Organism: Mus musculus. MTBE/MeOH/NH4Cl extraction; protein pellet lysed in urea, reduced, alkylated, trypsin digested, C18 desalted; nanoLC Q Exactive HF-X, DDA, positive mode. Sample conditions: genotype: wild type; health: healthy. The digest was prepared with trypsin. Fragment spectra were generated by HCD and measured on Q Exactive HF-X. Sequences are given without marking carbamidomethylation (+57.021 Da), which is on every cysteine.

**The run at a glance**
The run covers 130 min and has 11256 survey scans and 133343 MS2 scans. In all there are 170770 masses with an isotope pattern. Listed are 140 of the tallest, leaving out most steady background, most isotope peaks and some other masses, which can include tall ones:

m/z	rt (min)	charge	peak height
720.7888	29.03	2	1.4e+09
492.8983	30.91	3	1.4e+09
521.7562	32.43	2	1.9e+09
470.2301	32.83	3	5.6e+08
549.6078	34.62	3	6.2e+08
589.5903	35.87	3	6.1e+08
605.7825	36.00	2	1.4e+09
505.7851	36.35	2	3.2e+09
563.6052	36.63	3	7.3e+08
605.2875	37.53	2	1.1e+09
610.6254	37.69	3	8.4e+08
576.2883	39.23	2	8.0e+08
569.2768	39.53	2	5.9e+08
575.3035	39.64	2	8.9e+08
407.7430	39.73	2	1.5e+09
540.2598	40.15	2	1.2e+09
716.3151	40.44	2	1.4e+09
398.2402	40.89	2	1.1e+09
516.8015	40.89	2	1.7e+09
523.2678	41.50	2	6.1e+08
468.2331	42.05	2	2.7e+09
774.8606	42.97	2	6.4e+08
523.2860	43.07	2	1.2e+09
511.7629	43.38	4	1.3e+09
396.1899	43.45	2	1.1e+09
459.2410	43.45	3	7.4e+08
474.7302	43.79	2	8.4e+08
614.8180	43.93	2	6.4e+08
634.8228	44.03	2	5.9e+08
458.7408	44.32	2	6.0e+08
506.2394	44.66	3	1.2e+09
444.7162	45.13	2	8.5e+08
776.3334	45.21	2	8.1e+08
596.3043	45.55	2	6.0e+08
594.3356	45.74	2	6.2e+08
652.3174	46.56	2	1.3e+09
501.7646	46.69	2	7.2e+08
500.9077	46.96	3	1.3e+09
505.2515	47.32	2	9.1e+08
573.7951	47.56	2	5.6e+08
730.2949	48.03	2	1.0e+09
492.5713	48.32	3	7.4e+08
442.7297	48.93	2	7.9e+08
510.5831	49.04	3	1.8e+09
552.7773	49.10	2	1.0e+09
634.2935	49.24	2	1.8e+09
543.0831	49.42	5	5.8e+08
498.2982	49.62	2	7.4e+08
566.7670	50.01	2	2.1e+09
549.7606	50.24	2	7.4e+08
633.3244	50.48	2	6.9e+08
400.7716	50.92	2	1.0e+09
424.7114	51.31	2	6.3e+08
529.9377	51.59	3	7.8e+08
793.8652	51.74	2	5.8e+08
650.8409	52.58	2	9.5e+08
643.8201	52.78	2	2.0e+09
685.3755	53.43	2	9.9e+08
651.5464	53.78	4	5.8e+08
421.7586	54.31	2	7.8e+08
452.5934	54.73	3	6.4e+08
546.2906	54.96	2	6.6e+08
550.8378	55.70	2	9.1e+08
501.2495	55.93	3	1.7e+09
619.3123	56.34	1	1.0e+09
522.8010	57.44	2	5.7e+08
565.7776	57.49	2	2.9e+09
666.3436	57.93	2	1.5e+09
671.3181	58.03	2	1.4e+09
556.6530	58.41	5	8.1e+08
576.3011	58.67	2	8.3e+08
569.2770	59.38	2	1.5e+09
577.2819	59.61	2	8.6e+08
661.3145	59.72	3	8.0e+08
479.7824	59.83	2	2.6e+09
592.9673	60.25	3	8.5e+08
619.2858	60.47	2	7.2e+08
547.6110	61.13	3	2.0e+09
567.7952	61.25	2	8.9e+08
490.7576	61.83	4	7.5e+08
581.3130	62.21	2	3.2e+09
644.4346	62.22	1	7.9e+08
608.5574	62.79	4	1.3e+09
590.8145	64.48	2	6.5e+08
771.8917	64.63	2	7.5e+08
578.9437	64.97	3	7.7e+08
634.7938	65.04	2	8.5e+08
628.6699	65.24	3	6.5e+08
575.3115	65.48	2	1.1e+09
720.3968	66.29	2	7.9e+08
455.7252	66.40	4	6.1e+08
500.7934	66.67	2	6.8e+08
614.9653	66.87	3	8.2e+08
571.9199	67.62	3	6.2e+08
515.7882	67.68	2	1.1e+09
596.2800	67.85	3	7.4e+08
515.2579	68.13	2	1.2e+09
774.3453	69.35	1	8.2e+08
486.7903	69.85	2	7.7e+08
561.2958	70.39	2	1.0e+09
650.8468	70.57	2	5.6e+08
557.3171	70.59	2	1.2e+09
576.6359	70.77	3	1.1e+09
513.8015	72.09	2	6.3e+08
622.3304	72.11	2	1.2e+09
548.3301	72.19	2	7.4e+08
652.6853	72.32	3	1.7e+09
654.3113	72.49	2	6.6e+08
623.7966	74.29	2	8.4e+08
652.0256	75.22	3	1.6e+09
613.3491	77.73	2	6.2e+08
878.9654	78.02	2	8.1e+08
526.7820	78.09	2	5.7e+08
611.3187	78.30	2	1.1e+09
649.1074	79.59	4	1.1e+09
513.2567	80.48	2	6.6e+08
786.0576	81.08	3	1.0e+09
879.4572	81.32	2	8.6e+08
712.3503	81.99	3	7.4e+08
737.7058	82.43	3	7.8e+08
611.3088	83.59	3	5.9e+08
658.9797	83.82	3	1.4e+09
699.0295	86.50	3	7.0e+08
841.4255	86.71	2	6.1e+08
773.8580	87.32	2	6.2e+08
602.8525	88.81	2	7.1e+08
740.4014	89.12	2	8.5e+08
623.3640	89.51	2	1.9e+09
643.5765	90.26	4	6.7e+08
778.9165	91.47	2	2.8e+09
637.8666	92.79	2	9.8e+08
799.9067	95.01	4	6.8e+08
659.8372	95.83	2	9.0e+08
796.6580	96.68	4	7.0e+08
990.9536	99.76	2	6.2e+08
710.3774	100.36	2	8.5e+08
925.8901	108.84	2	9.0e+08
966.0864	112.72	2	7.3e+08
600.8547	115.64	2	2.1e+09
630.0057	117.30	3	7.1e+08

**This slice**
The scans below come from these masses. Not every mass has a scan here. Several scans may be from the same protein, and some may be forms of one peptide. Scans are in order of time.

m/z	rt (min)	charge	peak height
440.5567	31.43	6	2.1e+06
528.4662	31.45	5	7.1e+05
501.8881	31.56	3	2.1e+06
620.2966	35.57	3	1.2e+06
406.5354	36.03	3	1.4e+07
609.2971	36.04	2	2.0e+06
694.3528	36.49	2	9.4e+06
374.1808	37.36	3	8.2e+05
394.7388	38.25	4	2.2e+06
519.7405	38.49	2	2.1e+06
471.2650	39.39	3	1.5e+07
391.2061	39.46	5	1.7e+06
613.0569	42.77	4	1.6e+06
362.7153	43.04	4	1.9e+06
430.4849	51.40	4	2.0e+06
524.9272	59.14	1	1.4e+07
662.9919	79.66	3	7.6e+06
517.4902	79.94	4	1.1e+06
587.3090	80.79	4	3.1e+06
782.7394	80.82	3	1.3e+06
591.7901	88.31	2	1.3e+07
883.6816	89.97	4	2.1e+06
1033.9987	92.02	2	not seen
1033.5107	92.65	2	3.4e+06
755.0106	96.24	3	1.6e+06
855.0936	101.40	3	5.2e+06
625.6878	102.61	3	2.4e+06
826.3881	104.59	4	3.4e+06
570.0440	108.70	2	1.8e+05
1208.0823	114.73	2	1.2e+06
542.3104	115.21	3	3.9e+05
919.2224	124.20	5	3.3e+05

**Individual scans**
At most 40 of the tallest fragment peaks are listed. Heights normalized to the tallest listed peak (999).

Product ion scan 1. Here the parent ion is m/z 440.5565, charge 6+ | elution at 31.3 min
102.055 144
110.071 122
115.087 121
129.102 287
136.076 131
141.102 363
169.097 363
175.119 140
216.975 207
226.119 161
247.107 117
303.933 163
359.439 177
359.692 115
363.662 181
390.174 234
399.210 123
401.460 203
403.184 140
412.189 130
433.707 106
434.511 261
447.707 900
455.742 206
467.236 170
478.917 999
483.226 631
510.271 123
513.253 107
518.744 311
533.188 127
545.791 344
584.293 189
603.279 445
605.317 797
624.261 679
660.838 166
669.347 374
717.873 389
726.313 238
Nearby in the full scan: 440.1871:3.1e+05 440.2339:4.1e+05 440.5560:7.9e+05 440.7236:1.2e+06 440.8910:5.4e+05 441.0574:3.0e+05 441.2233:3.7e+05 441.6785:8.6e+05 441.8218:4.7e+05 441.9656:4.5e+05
Possible sequences:
  HRDDTTPAAAPAPQGLEHGKRPCR (prob. 0.90)
Assignments:
- E immonium, 102.055
- H immonium, 110.071
- PA-CO internal, 141.102
- PA internal, 169.097
- y1, 175.119
- PQ internal, 226.119
- b6++, 363.662
- b7-H2O++, 403.184
- b7++, 412.189
- b8++, 447.707
- y7++, 455.742
- y12+++, 478.917
- b9++, 483.226
- b10++, 518.744
- y10++, 605.317
- y11-NH3++, 660.838
- y11++, 669.347
- y12++, 717.873
- b6, 726.313

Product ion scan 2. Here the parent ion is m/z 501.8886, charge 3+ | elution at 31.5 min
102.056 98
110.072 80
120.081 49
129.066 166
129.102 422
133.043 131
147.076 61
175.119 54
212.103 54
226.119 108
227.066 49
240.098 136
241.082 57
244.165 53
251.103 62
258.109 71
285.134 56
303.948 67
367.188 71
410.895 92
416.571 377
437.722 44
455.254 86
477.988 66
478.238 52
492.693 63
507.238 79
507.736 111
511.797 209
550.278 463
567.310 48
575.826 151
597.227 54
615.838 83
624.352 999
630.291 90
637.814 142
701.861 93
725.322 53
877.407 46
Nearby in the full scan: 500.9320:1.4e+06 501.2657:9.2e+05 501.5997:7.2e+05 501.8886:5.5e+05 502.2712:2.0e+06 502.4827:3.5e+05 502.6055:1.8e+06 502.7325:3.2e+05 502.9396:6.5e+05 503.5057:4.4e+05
Possible sequences:
  EDCPQDREELGR (prob. 0.90)
Assignments:
- a1, 102.056
- C(cam) immonium, 133.043
- y1, 175.119
- b2-H2O, 227.066
- y9+++, 367.188
- y7++, 437.722
- y9++, 550.278
- y10++, 630.291

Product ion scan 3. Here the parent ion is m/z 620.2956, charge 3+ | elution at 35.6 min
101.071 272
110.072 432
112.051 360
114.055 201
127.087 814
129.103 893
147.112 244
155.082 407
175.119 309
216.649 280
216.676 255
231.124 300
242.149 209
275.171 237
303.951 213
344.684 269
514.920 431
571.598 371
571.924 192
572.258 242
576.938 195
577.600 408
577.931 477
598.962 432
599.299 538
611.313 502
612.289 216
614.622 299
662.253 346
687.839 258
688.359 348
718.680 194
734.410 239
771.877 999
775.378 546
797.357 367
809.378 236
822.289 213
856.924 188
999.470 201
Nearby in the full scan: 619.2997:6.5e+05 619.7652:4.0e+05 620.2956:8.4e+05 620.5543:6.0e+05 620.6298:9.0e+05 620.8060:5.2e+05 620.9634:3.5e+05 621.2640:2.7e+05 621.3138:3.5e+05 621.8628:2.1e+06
Possible sequences:
  KHTGIKPFQCPDCDR (prob. 0.90)
Assignments:
- Q immonium, 101.071
- H immonium, 110.072
- y1, 175.119
- y14+++, 577.600
- y14+++ iso1, 577.931
- precursor-NH3+++, 614.622
- y5, 662.253
- y13++, 797.357
- y6, 822.289

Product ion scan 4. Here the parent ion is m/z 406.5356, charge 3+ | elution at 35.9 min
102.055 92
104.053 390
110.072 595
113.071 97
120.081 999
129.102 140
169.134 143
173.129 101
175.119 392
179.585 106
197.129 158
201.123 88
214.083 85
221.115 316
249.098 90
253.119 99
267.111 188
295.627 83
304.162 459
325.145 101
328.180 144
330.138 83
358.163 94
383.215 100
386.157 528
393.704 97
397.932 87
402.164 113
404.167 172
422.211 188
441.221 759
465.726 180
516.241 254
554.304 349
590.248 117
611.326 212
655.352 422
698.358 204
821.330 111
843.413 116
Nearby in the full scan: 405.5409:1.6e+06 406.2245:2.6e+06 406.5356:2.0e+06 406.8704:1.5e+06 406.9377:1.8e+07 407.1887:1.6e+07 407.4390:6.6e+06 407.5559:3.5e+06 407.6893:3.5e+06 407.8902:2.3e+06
Possible sequences:
  LNKDQWEER (prob. 0.90)
Assignments:
- E immonium, 102.055
- y1, 175.119
- y2, 304.162

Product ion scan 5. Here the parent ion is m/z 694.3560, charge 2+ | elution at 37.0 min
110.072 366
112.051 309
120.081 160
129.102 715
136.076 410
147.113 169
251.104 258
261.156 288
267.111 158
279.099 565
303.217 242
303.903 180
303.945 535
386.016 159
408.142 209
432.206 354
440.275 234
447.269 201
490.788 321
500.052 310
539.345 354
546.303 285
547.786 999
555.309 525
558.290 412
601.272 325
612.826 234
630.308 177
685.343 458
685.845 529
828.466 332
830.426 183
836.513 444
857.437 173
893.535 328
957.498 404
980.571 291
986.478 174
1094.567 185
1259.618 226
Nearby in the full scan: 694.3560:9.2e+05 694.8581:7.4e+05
Possible sequences:
  KSSVEGLEPAENK (prob. 0.99)
Assignments:
- y1-H2O, 129.102
- y1, 147.113
- y2, 261.156
- y5, 558.290
- y12++, 630.308
- precursor-NH3++, 685.845
- b8, 830.426
- y8, 857.437
- y9, 986.478
- y12, 1259.618

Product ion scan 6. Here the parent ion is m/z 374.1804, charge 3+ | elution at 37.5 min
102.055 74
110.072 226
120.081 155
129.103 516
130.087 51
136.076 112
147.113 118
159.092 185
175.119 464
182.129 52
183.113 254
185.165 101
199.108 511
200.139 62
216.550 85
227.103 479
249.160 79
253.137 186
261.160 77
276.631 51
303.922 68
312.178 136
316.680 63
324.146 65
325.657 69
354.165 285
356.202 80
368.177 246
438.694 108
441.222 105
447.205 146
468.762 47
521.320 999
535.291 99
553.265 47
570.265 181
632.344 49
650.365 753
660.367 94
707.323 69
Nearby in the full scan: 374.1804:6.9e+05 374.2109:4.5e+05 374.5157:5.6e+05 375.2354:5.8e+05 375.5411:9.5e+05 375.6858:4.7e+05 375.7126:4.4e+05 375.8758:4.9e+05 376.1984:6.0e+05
Possible sequences:
  QVWHEEHR (prob. 0.99)
Assignments:
- E immonium, 102.055
- H immonium, 110.072
- W immonium, 159.092
- y1, 175.119
- a2, 200.139
- y4-H2O++, 276.631
- y2, 312.178
- y5++, 354.165
- precursor-H2O+++, 368.177
- y6-NH3++, 438.694
- y3, 441.222
- y6++, 447.205
- y4, 570.265
- y5, 707.323

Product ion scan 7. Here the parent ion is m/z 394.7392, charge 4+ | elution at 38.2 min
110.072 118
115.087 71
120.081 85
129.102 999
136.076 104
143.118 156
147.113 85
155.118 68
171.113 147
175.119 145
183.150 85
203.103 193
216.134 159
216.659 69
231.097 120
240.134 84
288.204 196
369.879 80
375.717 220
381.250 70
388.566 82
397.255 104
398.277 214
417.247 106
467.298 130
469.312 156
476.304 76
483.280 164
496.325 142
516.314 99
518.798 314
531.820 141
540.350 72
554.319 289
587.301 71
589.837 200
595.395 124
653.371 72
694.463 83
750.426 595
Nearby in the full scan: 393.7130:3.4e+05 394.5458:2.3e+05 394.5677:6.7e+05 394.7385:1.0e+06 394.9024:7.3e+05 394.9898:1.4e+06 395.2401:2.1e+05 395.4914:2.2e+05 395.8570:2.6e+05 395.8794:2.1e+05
Possible sequences:
  KVAVAAASKPHVEIR (prob. 0.99)
Assignments:
- H immonium, 110.072
- VA-CO internal, 143.118
- VA internal, 171.113
- y1, 175.119
- SK internal, 216.134
- y2, 288.204
- y10+++, 369.879
- y6++, 375.717
- b4-NH3, 381.250
- b4, 398.277
- y3, 417.247
- b5, 469.312
- y8++, 483.280
- y4, 516.314
- y9++, 518.798
- b6, 540.350
- y10++, 554.319
- y11++, 589.837
- y5, 653.371
- y6, 750.426

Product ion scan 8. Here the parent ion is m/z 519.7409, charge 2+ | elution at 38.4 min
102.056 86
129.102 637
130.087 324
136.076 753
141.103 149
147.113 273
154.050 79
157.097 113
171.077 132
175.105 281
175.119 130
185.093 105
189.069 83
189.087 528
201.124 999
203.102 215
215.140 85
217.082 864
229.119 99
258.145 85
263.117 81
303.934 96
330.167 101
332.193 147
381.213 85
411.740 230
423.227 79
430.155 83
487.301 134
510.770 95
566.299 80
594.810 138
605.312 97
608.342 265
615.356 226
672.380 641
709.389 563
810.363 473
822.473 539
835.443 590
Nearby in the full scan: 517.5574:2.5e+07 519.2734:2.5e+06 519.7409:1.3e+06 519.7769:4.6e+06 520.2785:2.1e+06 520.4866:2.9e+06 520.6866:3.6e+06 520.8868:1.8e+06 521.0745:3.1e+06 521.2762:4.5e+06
Possible sequences:
  DIDENAYAK (prob. 0.99)
Assignments:
- E immonium, 102.056
- y1-H2O, 129.102
- y1-NH3, 130.087
- Y immonium, 136.076
- y1, 147.113
- a2, 201.124
- b2, 229.119
- y3, 381.213
- DENA internal, 430.155
- y5, 566.299
- y7, 810.363
Likely co-fragmented peptide: SELTGKFEK (2+), giving b2 217.082, b3 330.167, y3 423.227, y5 608.342, y6 709.389, y7 822.473

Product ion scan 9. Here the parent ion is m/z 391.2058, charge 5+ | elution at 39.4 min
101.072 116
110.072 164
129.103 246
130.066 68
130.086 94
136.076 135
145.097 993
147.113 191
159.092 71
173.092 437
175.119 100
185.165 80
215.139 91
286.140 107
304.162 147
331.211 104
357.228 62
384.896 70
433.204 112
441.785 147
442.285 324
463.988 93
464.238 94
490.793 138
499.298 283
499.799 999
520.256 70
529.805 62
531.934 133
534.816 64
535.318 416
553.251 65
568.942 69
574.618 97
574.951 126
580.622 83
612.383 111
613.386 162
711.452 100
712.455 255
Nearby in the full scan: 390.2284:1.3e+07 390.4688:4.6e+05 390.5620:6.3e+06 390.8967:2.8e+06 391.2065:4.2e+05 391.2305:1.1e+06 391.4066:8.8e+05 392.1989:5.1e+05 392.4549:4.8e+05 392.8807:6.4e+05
Possible sequences:
  VLEQHKLNKDQWEER (prob. 0.55)
Assignments:
- Q immonium, 101.072
- H immonium, 110.072
- W immonium, 159.092
- y1, 175.119
- a2, 185.165
- y2, 304.162
- y3, 433.204
- y13+++, 580.622

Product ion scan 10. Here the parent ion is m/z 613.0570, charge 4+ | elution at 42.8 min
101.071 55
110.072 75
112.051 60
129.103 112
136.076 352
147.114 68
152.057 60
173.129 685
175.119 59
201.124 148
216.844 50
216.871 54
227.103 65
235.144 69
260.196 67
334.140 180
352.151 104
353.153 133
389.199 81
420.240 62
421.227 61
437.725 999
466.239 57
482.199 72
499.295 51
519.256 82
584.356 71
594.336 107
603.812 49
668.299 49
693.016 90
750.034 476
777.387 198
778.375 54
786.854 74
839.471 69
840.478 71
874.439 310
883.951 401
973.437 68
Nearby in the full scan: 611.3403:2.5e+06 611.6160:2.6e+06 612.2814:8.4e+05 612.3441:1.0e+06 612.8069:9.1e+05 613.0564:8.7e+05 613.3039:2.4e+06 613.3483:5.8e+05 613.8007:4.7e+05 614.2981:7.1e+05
Possible sequences:
  TVGDATHPTEHASAPRPSSQFVR picked at isotope +1 (prob. 0.60)
Assignments:
- Q immonium, 101.071
- H immonium, 110.072
- a2, 173.129
- y1, 175.119
- b2, 201.124
- y21+++, 750.034
- y16++, 883.951

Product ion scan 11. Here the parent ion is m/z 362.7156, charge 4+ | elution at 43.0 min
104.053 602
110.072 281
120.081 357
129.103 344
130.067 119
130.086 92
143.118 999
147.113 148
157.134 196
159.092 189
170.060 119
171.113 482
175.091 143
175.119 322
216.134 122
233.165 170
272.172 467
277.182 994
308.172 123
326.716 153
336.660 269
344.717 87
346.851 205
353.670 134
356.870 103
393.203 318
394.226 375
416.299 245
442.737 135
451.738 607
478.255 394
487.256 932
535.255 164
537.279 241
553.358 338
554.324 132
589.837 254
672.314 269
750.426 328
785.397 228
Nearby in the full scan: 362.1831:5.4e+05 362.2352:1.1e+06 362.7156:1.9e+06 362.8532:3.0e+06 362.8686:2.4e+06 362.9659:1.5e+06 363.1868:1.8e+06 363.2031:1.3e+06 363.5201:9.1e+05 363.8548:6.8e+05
Against scan 7, the neutral mass is about 128.09 Da lighter. Recurring here: that scan's y1, y6 and y11++.
Possible sequences:
  VAVAAASKPHVEIR (prob. 0.90)
Assignments:
- H immonium, 110.072
- a2, 143.118
- b2, 171.113
- y1, 175.119
- y11++, 589.837
- y6, 750.426

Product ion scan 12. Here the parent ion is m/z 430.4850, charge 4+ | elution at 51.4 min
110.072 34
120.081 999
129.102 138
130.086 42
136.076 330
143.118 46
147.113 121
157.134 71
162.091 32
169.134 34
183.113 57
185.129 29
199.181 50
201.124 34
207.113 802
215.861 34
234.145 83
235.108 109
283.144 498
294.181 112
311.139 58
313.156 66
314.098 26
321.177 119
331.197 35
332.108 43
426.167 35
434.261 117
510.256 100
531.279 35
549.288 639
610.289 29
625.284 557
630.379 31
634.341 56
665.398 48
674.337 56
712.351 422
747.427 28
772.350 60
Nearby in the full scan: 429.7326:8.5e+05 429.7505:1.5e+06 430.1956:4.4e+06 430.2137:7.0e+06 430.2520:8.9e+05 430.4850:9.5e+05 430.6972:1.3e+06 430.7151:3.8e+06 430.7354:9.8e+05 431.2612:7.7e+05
Possible sequences:
  IHTLELKLEESHNR (prob. 0.50)
  VERLYHDIAQQAFK picked at isotope +1 (prob. 0.10)
More than one peptide fits the precursor and some of the fragments.
Assignments (top candidate):
- H immonium, 110.072

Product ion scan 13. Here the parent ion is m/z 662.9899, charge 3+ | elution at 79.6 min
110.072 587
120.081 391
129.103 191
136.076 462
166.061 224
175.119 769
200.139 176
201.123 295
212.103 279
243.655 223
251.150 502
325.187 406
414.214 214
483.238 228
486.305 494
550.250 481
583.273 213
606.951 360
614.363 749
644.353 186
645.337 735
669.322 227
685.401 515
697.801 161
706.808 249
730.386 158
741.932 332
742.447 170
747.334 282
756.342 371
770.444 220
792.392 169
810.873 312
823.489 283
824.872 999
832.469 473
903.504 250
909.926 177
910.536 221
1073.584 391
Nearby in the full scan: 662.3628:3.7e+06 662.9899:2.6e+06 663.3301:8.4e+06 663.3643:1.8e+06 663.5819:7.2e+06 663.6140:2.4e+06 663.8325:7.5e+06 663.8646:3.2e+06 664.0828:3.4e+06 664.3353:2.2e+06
Possible sequences:
  DLNKDHIEMVESMVAAGK (prob. 0.60)
Assignments:
- H immonium, 110.072
- y1-H2O, 129.103
- a2, 201.123
- b8++, 483.238
- y7-H2O, 645.337
- y8, 792.392

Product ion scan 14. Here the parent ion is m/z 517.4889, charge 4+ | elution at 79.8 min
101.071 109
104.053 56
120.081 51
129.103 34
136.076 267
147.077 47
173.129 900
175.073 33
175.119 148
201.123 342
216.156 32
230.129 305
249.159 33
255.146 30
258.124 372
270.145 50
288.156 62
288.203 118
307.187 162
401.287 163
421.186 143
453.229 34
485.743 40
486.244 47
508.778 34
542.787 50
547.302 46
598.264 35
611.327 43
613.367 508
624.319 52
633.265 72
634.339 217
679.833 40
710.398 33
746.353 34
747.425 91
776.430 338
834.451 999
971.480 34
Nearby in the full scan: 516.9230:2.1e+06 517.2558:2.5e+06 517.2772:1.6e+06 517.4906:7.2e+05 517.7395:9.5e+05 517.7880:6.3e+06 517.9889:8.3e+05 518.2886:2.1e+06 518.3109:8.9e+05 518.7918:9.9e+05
Possible sequences:
  MPEEDNKIDHFIMEYR (prob. 0.60)
Assignments:
- M immonium, 104.053
- F immonium, 120.081
- Y immonium, 136.076
- y1, 175.119
- y4, 598.264

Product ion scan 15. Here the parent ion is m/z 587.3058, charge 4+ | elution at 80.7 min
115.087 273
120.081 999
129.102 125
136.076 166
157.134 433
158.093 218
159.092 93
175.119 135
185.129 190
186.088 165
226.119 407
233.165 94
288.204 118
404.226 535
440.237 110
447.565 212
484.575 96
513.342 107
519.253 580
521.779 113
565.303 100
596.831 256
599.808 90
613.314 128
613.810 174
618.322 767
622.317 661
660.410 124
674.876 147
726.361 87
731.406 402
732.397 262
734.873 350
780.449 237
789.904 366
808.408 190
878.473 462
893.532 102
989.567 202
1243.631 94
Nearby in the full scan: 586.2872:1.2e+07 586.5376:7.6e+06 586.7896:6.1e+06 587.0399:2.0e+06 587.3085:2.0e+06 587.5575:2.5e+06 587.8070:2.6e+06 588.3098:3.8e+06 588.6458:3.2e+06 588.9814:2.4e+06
Possible sequences:
  WKRPTELMSNPQFIVDGATR (prob. 0.99)
Assignments:
- F immonium, 120.081
- b2++, 158.093
- W immonium, 159.092
- y1, 175.119
- PQ internal, 226.119
- y4, 404.226
- b11+++, 447.565
- y5, 519.253
- b8++, 521.779
- b10-H2O++, 613.314
- b10-NH3++, 613.810
- y6, 618.322
- b10++, 622.317
- b12-NH3++, 726.361
- y7, 731.406
- b12++, 734.873
- b13++, 808.408
- y8, 878.473
- b10, 1243.631

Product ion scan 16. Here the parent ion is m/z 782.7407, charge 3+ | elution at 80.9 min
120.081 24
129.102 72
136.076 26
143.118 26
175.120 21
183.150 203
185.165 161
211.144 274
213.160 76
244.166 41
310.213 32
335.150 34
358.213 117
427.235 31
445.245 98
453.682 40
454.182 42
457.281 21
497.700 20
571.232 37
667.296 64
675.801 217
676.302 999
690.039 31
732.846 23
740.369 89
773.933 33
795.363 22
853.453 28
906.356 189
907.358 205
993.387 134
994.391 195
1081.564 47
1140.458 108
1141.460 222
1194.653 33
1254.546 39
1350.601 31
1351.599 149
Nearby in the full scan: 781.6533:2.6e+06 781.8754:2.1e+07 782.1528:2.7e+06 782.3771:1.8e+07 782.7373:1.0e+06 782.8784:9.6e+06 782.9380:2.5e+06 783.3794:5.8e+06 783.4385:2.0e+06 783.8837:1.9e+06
Possible sequences:
  WKRPTELMSNPQFIVDGATR (prob. 0.60)
Assignments:
- F immonium, 120.081
- y1, 175.120
Likely co-fragmented peptide: VIPLFSPQCGECR (2+), giving b2 213.160, b3 310.213, y2 335.150, y7 906.356, y8 993.387, y9 1140.458, y11 1350.601

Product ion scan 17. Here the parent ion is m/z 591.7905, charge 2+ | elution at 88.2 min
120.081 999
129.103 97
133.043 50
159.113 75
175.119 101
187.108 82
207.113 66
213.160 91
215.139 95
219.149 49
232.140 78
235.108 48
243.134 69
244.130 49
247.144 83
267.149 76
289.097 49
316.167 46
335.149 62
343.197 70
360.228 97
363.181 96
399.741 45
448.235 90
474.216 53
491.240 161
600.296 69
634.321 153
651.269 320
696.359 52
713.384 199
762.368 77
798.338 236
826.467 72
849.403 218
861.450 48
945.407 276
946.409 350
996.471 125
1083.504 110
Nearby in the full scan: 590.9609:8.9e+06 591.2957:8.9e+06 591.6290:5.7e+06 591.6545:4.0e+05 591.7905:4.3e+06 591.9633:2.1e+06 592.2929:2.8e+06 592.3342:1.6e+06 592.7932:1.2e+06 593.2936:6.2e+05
Possible sequences:
  VSFSQWLCR (prob. 0.99)
Assignments:
- F immonium, 120.081
- C(cam) immonium, 133.043
- a2, 159.113
- y1, 175.119
- b2, 187.108
- SF-CO internal, 207.113
- SF internal, 235.108
- b3-H2O, 316.167
- y2, 335.149
- y3, 448.235
- y5, 762.368
- y6, 849.403
- y7, 996.471
- y8, 1083.504
Likely co-fragmented peptide: LEDKNLIFFCQMGR (3+), giving y2 232.140, b2 243.134, y3 363.181, y4 491.240, b5 600.296, y5 651.269, b6 713.384, y6 798.338, b7 826.467, y7 945.407

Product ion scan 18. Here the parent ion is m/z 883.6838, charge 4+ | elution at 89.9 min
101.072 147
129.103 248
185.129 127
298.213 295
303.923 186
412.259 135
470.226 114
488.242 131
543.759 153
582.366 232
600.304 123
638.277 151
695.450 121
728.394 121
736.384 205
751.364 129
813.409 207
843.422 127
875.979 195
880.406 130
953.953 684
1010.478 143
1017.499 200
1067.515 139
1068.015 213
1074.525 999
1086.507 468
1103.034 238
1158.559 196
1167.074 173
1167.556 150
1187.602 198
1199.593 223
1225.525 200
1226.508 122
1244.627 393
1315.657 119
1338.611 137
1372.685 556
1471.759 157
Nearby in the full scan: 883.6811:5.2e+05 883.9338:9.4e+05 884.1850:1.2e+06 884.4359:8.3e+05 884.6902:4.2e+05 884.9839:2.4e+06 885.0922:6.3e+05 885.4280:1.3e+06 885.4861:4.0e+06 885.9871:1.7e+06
Possible sequences:
  KAGTQELDDQIQANLPDEKVLSEEEIDDNFK (prob. 0.90)
Assignments:
- Q immonium, 101.072
- y1-H2O, 129.103
- PDEK internal, 470.226
- b10++, 543.759
- b11++, 600.304
- y5, 638.277
- b7, 728.394
- y6, 751.364
- b15++, 813.409
- b8, 843.422
- y7, 880.406
- y16++, 953.953
- y18++, 1067.515
- y18++ iso1, 1068.015
- b10, 1086.507
- y19++, 1103.034
- y20-NH3++, 1158.559
- y20++, 1167.074
- b11, 1199.593
- y10, 1225.525
- y11, 1338.611

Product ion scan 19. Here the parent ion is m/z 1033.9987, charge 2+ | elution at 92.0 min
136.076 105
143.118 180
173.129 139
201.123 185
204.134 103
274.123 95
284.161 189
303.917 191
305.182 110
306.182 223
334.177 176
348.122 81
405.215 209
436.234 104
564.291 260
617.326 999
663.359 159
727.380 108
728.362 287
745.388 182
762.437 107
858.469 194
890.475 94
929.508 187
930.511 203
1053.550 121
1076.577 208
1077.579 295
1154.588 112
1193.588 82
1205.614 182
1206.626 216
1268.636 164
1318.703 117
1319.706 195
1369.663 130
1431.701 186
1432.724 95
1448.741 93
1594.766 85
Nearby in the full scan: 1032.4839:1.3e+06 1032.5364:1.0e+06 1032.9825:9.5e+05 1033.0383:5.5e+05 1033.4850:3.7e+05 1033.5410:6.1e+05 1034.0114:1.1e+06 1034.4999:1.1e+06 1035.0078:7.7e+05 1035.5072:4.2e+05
Possible sequences:
  VTTMDAELEFAIQPNTTGK picked at isotope +1 (prob. 0.35)
Assignments:
- a2, 173.129
- b2, 201.123
- y2, 204.134
- b3-H2O, 284.161
- y3, 305.182
- TMD internal, 348.122
- y6, 617.326
- y7-H2O, 727.380
- y7-NH3, 728.362
- y7, 745.388
- y8, 858.469
- y9, 929.508
- y9 iso1, 930.511
- y10, 1076.577
- y10 iso1, 1077.579
- y11, 1205.614
- y11 iso1, 1206.626
- y12, 1318.703
- y12 iso1, 1319.706
- b13-H2O, 1431.701

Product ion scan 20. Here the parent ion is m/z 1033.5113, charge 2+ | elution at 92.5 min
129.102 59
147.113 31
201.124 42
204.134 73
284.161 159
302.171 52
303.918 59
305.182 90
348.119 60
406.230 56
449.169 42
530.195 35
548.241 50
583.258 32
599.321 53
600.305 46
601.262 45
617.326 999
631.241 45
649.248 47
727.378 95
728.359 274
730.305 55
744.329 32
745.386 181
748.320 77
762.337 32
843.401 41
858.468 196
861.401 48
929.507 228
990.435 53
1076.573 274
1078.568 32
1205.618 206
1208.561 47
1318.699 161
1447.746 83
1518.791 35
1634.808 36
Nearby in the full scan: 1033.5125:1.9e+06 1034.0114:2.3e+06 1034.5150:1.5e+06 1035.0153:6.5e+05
Possible sequences:
  VTTMDAELEFAIQPNTTGK (prob. 0.99)
Assignments:
- y1-H2O, 129.102
- y1, 147.113
- b2, 201.124
- y2, 204.134
- b3-H2O, 284.161
- b3, 302.171
- y3, 305.182
- y4, 406.230
- TTMD internal, 449.169
- b5, 548.241
- y6-H2O, 599.321
- y6-NH3, 600.305
- b6-H2O, 601.262
- y6, 617.326
- y7-H2O, 727.378
- y7-NH3, 728.359
- b7-H2O, 730.305
- y7, 745.386
- b7, 748.320
- b8-H2O, 843.401
- y8, 858.468
- b8, 861.401
- y9, 929.507
- y10, 1076.573
- y11, 1205.618
- b11, 1208.561
- y12, 1318.699
- y13, 1447.746
- y14, 1518.791

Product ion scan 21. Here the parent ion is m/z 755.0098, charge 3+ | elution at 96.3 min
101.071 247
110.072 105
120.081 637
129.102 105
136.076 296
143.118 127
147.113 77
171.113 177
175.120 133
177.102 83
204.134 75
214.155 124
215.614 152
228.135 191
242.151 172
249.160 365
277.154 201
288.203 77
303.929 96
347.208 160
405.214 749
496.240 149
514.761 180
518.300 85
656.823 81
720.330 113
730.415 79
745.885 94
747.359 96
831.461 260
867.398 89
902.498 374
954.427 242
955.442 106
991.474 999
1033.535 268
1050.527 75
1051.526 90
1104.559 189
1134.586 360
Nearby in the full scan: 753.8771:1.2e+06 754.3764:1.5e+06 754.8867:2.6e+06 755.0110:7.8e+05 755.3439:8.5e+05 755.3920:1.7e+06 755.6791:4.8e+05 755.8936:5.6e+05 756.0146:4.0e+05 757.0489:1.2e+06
Possible sequences:
  IGVFCDFDGGQLSFYDAHSK (prob. 0.90)
Assignments:
- Q immonium, 101.071
- H immonium, 110.072
- F immonium, 120.081
- y1-H2O, 129.102
- Y immonium, 136.076
- a2, 143.118
- y1, 147.113
- b2, 171.113
- y3-H2O++, 177.102
- y6, 720.330
- y7, 867.398
- y8, 954.427
Likely co-fragmented peptide: GLGFTMATEEAIIR (2+), giving y1 175.120, b3 228.135, y2 288.203, y7 831.461, y8 902.498, y9 1033.535, y10 1134.586

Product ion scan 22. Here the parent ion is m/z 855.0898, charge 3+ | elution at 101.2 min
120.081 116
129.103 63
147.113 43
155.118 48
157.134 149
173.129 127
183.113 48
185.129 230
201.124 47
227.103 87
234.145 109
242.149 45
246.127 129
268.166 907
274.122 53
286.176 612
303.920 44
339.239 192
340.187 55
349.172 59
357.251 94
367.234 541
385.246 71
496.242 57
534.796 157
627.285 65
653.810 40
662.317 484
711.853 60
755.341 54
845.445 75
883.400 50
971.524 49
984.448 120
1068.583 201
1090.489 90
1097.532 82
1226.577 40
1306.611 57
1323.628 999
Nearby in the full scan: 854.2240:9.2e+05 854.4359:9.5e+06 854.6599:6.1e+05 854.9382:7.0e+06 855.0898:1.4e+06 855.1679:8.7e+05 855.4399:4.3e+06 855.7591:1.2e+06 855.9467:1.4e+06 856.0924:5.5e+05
Possible sequences:
  CLQSGVLFQDEAFPPVSHSLGFK (prob. 0.60)
Assignments:
- F immonium, 120.081
- y1-H2O, 129.103
- y1, 147.113
- a2, 246.127
- b2, 274.122
- y10++, 534.796
- y9, 971.524
- y10, 1068.583
Likely co-fragmented peptide: ALTVPELTQQMFDSK (2+), giving b2 185.129, y2 234.145, b3 286.176, y3 349.172, b4 385.246, y4 496.242, y5 627.285, y6 755.341, y7 883.400, y8 984.448, y9 1097.532, y10 1226.577, y11 1323.628

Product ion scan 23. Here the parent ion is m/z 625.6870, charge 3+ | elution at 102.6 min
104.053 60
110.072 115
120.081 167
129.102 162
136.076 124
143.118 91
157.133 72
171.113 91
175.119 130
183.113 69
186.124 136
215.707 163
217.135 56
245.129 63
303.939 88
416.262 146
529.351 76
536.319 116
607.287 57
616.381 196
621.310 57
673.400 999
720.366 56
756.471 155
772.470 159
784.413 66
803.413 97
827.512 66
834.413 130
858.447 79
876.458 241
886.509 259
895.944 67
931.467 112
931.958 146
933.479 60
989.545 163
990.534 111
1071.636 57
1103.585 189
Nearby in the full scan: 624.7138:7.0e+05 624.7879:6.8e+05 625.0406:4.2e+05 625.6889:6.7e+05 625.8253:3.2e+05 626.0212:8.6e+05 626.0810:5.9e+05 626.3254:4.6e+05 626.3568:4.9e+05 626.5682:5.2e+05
Possible sequences:
  GLVPHN[+0.9840]GSLINVGSLLQR (prob. 0.90)
Assignments:
- H immonium, 110.072
- a2, 143.118
- b2, 171.113
- y1, 175.119
- y3, 416.262
- y4, 529.351
- PHN[+0.9840]GSL internal, 607.287
- y5, 616.381
- y6, 673.400
- y7, 772.470
- b9-H2O, 858.447
- b9, 876.458
- y8, 886.509
- b10, 989.545
- b11, 1103.585

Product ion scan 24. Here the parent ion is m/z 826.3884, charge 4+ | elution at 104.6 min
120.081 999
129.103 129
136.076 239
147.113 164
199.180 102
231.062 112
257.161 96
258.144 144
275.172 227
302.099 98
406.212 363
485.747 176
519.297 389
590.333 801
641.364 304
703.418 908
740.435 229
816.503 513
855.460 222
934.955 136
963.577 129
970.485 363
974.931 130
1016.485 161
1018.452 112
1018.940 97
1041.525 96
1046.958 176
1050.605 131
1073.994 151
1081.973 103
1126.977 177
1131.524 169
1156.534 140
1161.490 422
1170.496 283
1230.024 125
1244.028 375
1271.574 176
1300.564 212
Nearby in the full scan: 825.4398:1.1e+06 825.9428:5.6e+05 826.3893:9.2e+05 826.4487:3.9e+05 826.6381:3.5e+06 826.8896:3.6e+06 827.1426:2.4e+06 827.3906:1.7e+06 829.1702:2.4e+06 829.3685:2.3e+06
Possible sequences:
  IRLEEVDDADDYDNRESGCSFLLALMQK (prob. 0.99)
Assignments:
- F immonium, 120.081
- y1-H2O, 129.103
- Y immonium, 136.076
- y1, 147.113
- DD internal, 231.062
- y2-H2O, 257.161
- y2-NH3, 258.144
- y2, 275.172
- DDA internal, 302.099
- y3, 406.212
- b8++, 485.747
- y4, 519.297
- y5, 590.333
- b5, 641.364
- y6, 703.418
- b6, 740.435
- y7, 816.503
- b7, 855.460
- y16++, 934.955
- y8, 963.577
- b8, 970.485
- b16++, 974.931
- y17++, 1016.485
- b17++, 1018.452
- b9, 1041.525
- b18++, 1046.958
- y9, 1050.605
- y18++, 1073.994
- b19++, 1126.977
- y19++, 1131.524
- b20-H2O++, 1161.490
- b20++, 1170.496
- b21++, 1244.028
- b11, 1271.574
- b22++, 1300.564

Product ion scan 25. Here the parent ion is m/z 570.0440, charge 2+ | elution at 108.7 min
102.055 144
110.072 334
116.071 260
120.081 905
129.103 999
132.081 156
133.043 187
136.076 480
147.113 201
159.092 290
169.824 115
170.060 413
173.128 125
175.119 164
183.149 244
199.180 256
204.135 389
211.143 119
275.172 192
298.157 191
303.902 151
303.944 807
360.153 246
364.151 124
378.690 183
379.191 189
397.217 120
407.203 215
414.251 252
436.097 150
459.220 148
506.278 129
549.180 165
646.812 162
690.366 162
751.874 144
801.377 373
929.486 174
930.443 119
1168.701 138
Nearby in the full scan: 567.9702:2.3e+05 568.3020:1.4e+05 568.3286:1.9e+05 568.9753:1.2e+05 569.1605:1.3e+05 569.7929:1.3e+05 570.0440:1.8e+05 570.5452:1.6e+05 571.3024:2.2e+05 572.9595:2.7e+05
Possible sequences: no peptide assigned

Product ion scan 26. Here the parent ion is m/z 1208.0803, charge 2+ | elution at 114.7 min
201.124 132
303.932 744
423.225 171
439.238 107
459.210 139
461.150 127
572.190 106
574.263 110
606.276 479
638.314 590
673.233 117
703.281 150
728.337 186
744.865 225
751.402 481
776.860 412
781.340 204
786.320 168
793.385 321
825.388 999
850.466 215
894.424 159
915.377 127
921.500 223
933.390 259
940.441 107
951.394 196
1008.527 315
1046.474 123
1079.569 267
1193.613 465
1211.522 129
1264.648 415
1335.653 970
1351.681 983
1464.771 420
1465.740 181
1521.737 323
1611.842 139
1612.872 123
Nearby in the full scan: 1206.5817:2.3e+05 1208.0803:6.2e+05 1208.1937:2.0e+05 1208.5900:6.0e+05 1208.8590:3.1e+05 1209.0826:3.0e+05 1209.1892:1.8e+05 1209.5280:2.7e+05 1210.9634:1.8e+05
Possible sequences:
  LTEDDETFLSANASAVLSQFEK (prob. 0.99)
Assignments:
- LS internal, 201.124
- y3, 423.225
- b4, 459.210
- TEDD internal, 461.150
- y5, 638.314
- b6, 703.281
- y6, 751.402
- b7-H2O, 786.320
- y7, 850.466
- y8, 921.500
- b8-H2O, 933.390
- b8, 951.394
- y9, 1008.527
- b9-H2O, 1046.474
- y10, 1079.569
- y11, 1193.613
- y12, 1264.648
- y13, 1351.681
- y14, 1464.771
- y15, 1611.842
Likely co-fragmented peptide: EFVEEFIWPAVQSSALYEDR (2+), giving b6 781.340, b7 894.424, y8 940.441, y12 1335.653, y13 1521.737

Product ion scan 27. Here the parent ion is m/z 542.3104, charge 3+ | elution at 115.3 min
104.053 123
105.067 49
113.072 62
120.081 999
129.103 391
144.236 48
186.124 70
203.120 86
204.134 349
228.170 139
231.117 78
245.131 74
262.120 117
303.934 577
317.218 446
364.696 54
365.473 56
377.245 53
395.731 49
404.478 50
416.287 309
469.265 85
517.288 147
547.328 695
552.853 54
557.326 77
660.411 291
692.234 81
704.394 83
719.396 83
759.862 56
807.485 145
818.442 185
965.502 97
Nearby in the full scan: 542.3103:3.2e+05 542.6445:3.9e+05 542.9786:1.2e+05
Possible sequences:
  VKLTDFNFLMVLGK (prob. 0.99)
Assignments:
- M immonium, 104.053
- F immonium, 120.081
- y1-H2O, 129.103
- y2-H2O, 186.124
- MV-CO internal, 203.120
- y2, 204.134
- b2, 228.170
- MV internal, 231.117
- LM internal, 245.131
- FN internal, 262.120
- y3, 317.218
- y7-NH3++, 395.731
- y4, 416.287
- y5, 547.328
- b5, 557.326
- y6, 660.411
- b6, 704.394
- y7, 807.485
- b7, 818.442
- b8, 965.502

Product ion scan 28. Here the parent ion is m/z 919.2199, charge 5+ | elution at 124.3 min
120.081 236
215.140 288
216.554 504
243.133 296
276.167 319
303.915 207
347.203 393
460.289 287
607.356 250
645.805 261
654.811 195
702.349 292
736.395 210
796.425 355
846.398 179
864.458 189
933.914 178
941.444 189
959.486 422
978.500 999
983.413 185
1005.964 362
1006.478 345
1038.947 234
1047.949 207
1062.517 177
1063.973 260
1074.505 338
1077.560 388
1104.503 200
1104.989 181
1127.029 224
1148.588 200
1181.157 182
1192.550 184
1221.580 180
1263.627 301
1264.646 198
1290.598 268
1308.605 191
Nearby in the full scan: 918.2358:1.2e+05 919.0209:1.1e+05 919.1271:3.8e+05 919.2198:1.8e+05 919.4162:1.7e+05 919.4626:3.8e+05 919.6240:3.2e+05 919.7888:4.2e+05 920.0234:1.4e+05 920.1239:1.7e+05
Possible sequences:
  EIVPYNMAHNAEHEACDLLMEIEQVDMLEKDIDENAYAK picked at isotope +1 (prob. 0.40)
  EIVPYN[+0.9840]MAHNAEHEACDLLMEIEQVDMLEKDIDENAYAK (prob. 0.05)
  EIVPYNMAHN[+0.9840]AEHEACDLLMEIEQVDMLEKDIDENAYAK (prob. 0.05)
Assignments (top candidate):
- a2, 215.140
- b2, 243.133
- y16++, 941.444
- y17++, 1005.964
- b18-H2O++, 1038.947
- b18++, 1047.949
- y18++, 1062.517
- b19++, 1104.503
- y19++, 1127.029
- y20++, 1192.550

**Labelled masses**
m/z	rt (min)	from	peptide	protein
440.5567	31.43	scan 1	HRDDTTPAAAPAPQGLEHGKRPCR	Gfer
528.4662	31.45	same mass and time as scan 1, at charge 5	HRDDTTPAAAPAPQGLEHGKRPCR	Gfer
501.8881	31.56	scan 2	EDCPQDREELGR	Gfer
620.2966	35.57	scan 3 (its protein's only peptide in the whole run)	KHTGIKPFQCPDCDR	Klf3 (rests on one peptide)
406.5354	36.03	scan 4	LNKDQWEER	Msn
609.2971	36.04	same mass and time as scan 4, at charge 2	LNKDQWEER	Msn
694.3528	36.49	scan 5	KSSVEGLEPAENK	Srp14
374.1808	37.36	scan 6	QVWHEEHR	Msn
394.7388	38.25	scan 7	KVAVAAASKPHVEIR	Crabp1
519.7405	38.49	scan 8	DIDENAYAK	Psmd2
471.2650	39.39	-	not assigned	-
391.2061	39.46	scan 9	VLEQHKLNKDQWEER (uncertain)	Msn, if the peptide is right
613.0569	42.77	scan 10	TVGDATHPTEHASAPRPSSQFVR picked at isotope +1 (uncertain)	Golga5, if the peptide is right
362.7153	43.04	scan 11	VAVAAASKPHVEIR	Crabp1
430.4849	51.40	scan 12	IHTLELKLEESHNR (uncertain)	Ccar2, if the peptide is right
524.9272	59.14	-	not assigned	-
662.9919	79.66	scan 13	DLNKDHIEMVESMVAAGK (uncertain)	Hint3, if the peptide is right
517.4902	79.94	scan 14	MPEEDNKIDHFIMEYR (uncertain)	Fsd1l, if the peptide is right
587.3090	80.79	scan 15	WKRPTELMSNPQFIVDGATR	Capn1
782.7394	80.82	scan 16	WKRPTELMSNPQFIVDGATR (uncertain)	Capn1, if the peptide is right
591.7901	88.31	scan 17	VSFSQWLCR	Gfer
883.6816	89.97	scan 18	KAGTQELDDQIQANLPDEKVLSEEEIDDNFK	Capn1
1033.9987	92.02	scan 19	VTTMDAELEFAIQPNTTGK picked at isotope +1 (only a guess)	Msn (or a close relative), if the peptide is right
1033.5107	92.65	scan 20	VTTMDAELEFAIQPNTTGK	Msn (or a close relative)
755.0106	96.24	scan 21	IGVFCDFDGGQLSFYDAHSK	Fsd1l
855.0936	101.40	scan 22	CLQSGVLFQDEAFPPVSHSLGFK (uncertain)	Capn1, if the peptide is right
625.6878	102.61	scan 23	GLVPHN[+0.9840]GSLINVGSLLQR	Ccar2
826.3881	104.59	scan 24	IRLEEVDDADDYDNRESGCSFLLALMQK	Capn1
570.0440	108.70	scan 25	not assigned	-
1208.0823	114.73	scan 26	LTEDDETFLSANASAVLSQFEK	Lzic
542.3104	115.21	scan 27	VKLTDFNFLMVLGK	Prkca
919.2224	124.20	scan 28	EIVPYNMAHNAEHEACDLLMEIEQVDMLEKDIDENAYAK picked at isotope +1 (only a guess)	Psmd2, if the peptide is right

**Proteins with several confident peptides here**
- Scans 1, 2 and 17: 3 peptides of FAD-linked sulfhydryl oxidase ALR (Gfer, P56213). These scans cover residues 42-65, 86-97 and 157-165 of its 198 residues.
- Scans 4, 6 and 20: 3 peptides of Moesin (Msn, P26041). These scans cover residues 9-27, 163-171 and 173-180 of its 577 residues. 1 of the peptides could also come from a close relative. Scans 9 and 19 may belong here too.
- Scans 7 and 11: 2 peptides of Cellular retinoic acid-binding protein 1 (Crabp1, P62965). These scans cover residues 31-45 of its 137 residues.
- Scans 15, 18 and 24: 3 peptides of Calpain-1 catalytic subunit (Capn1, O35350). These scans cover residues 85-104, 399-426 and 517-547 of its 713 residues. Scans 16 and 22 may belong here too.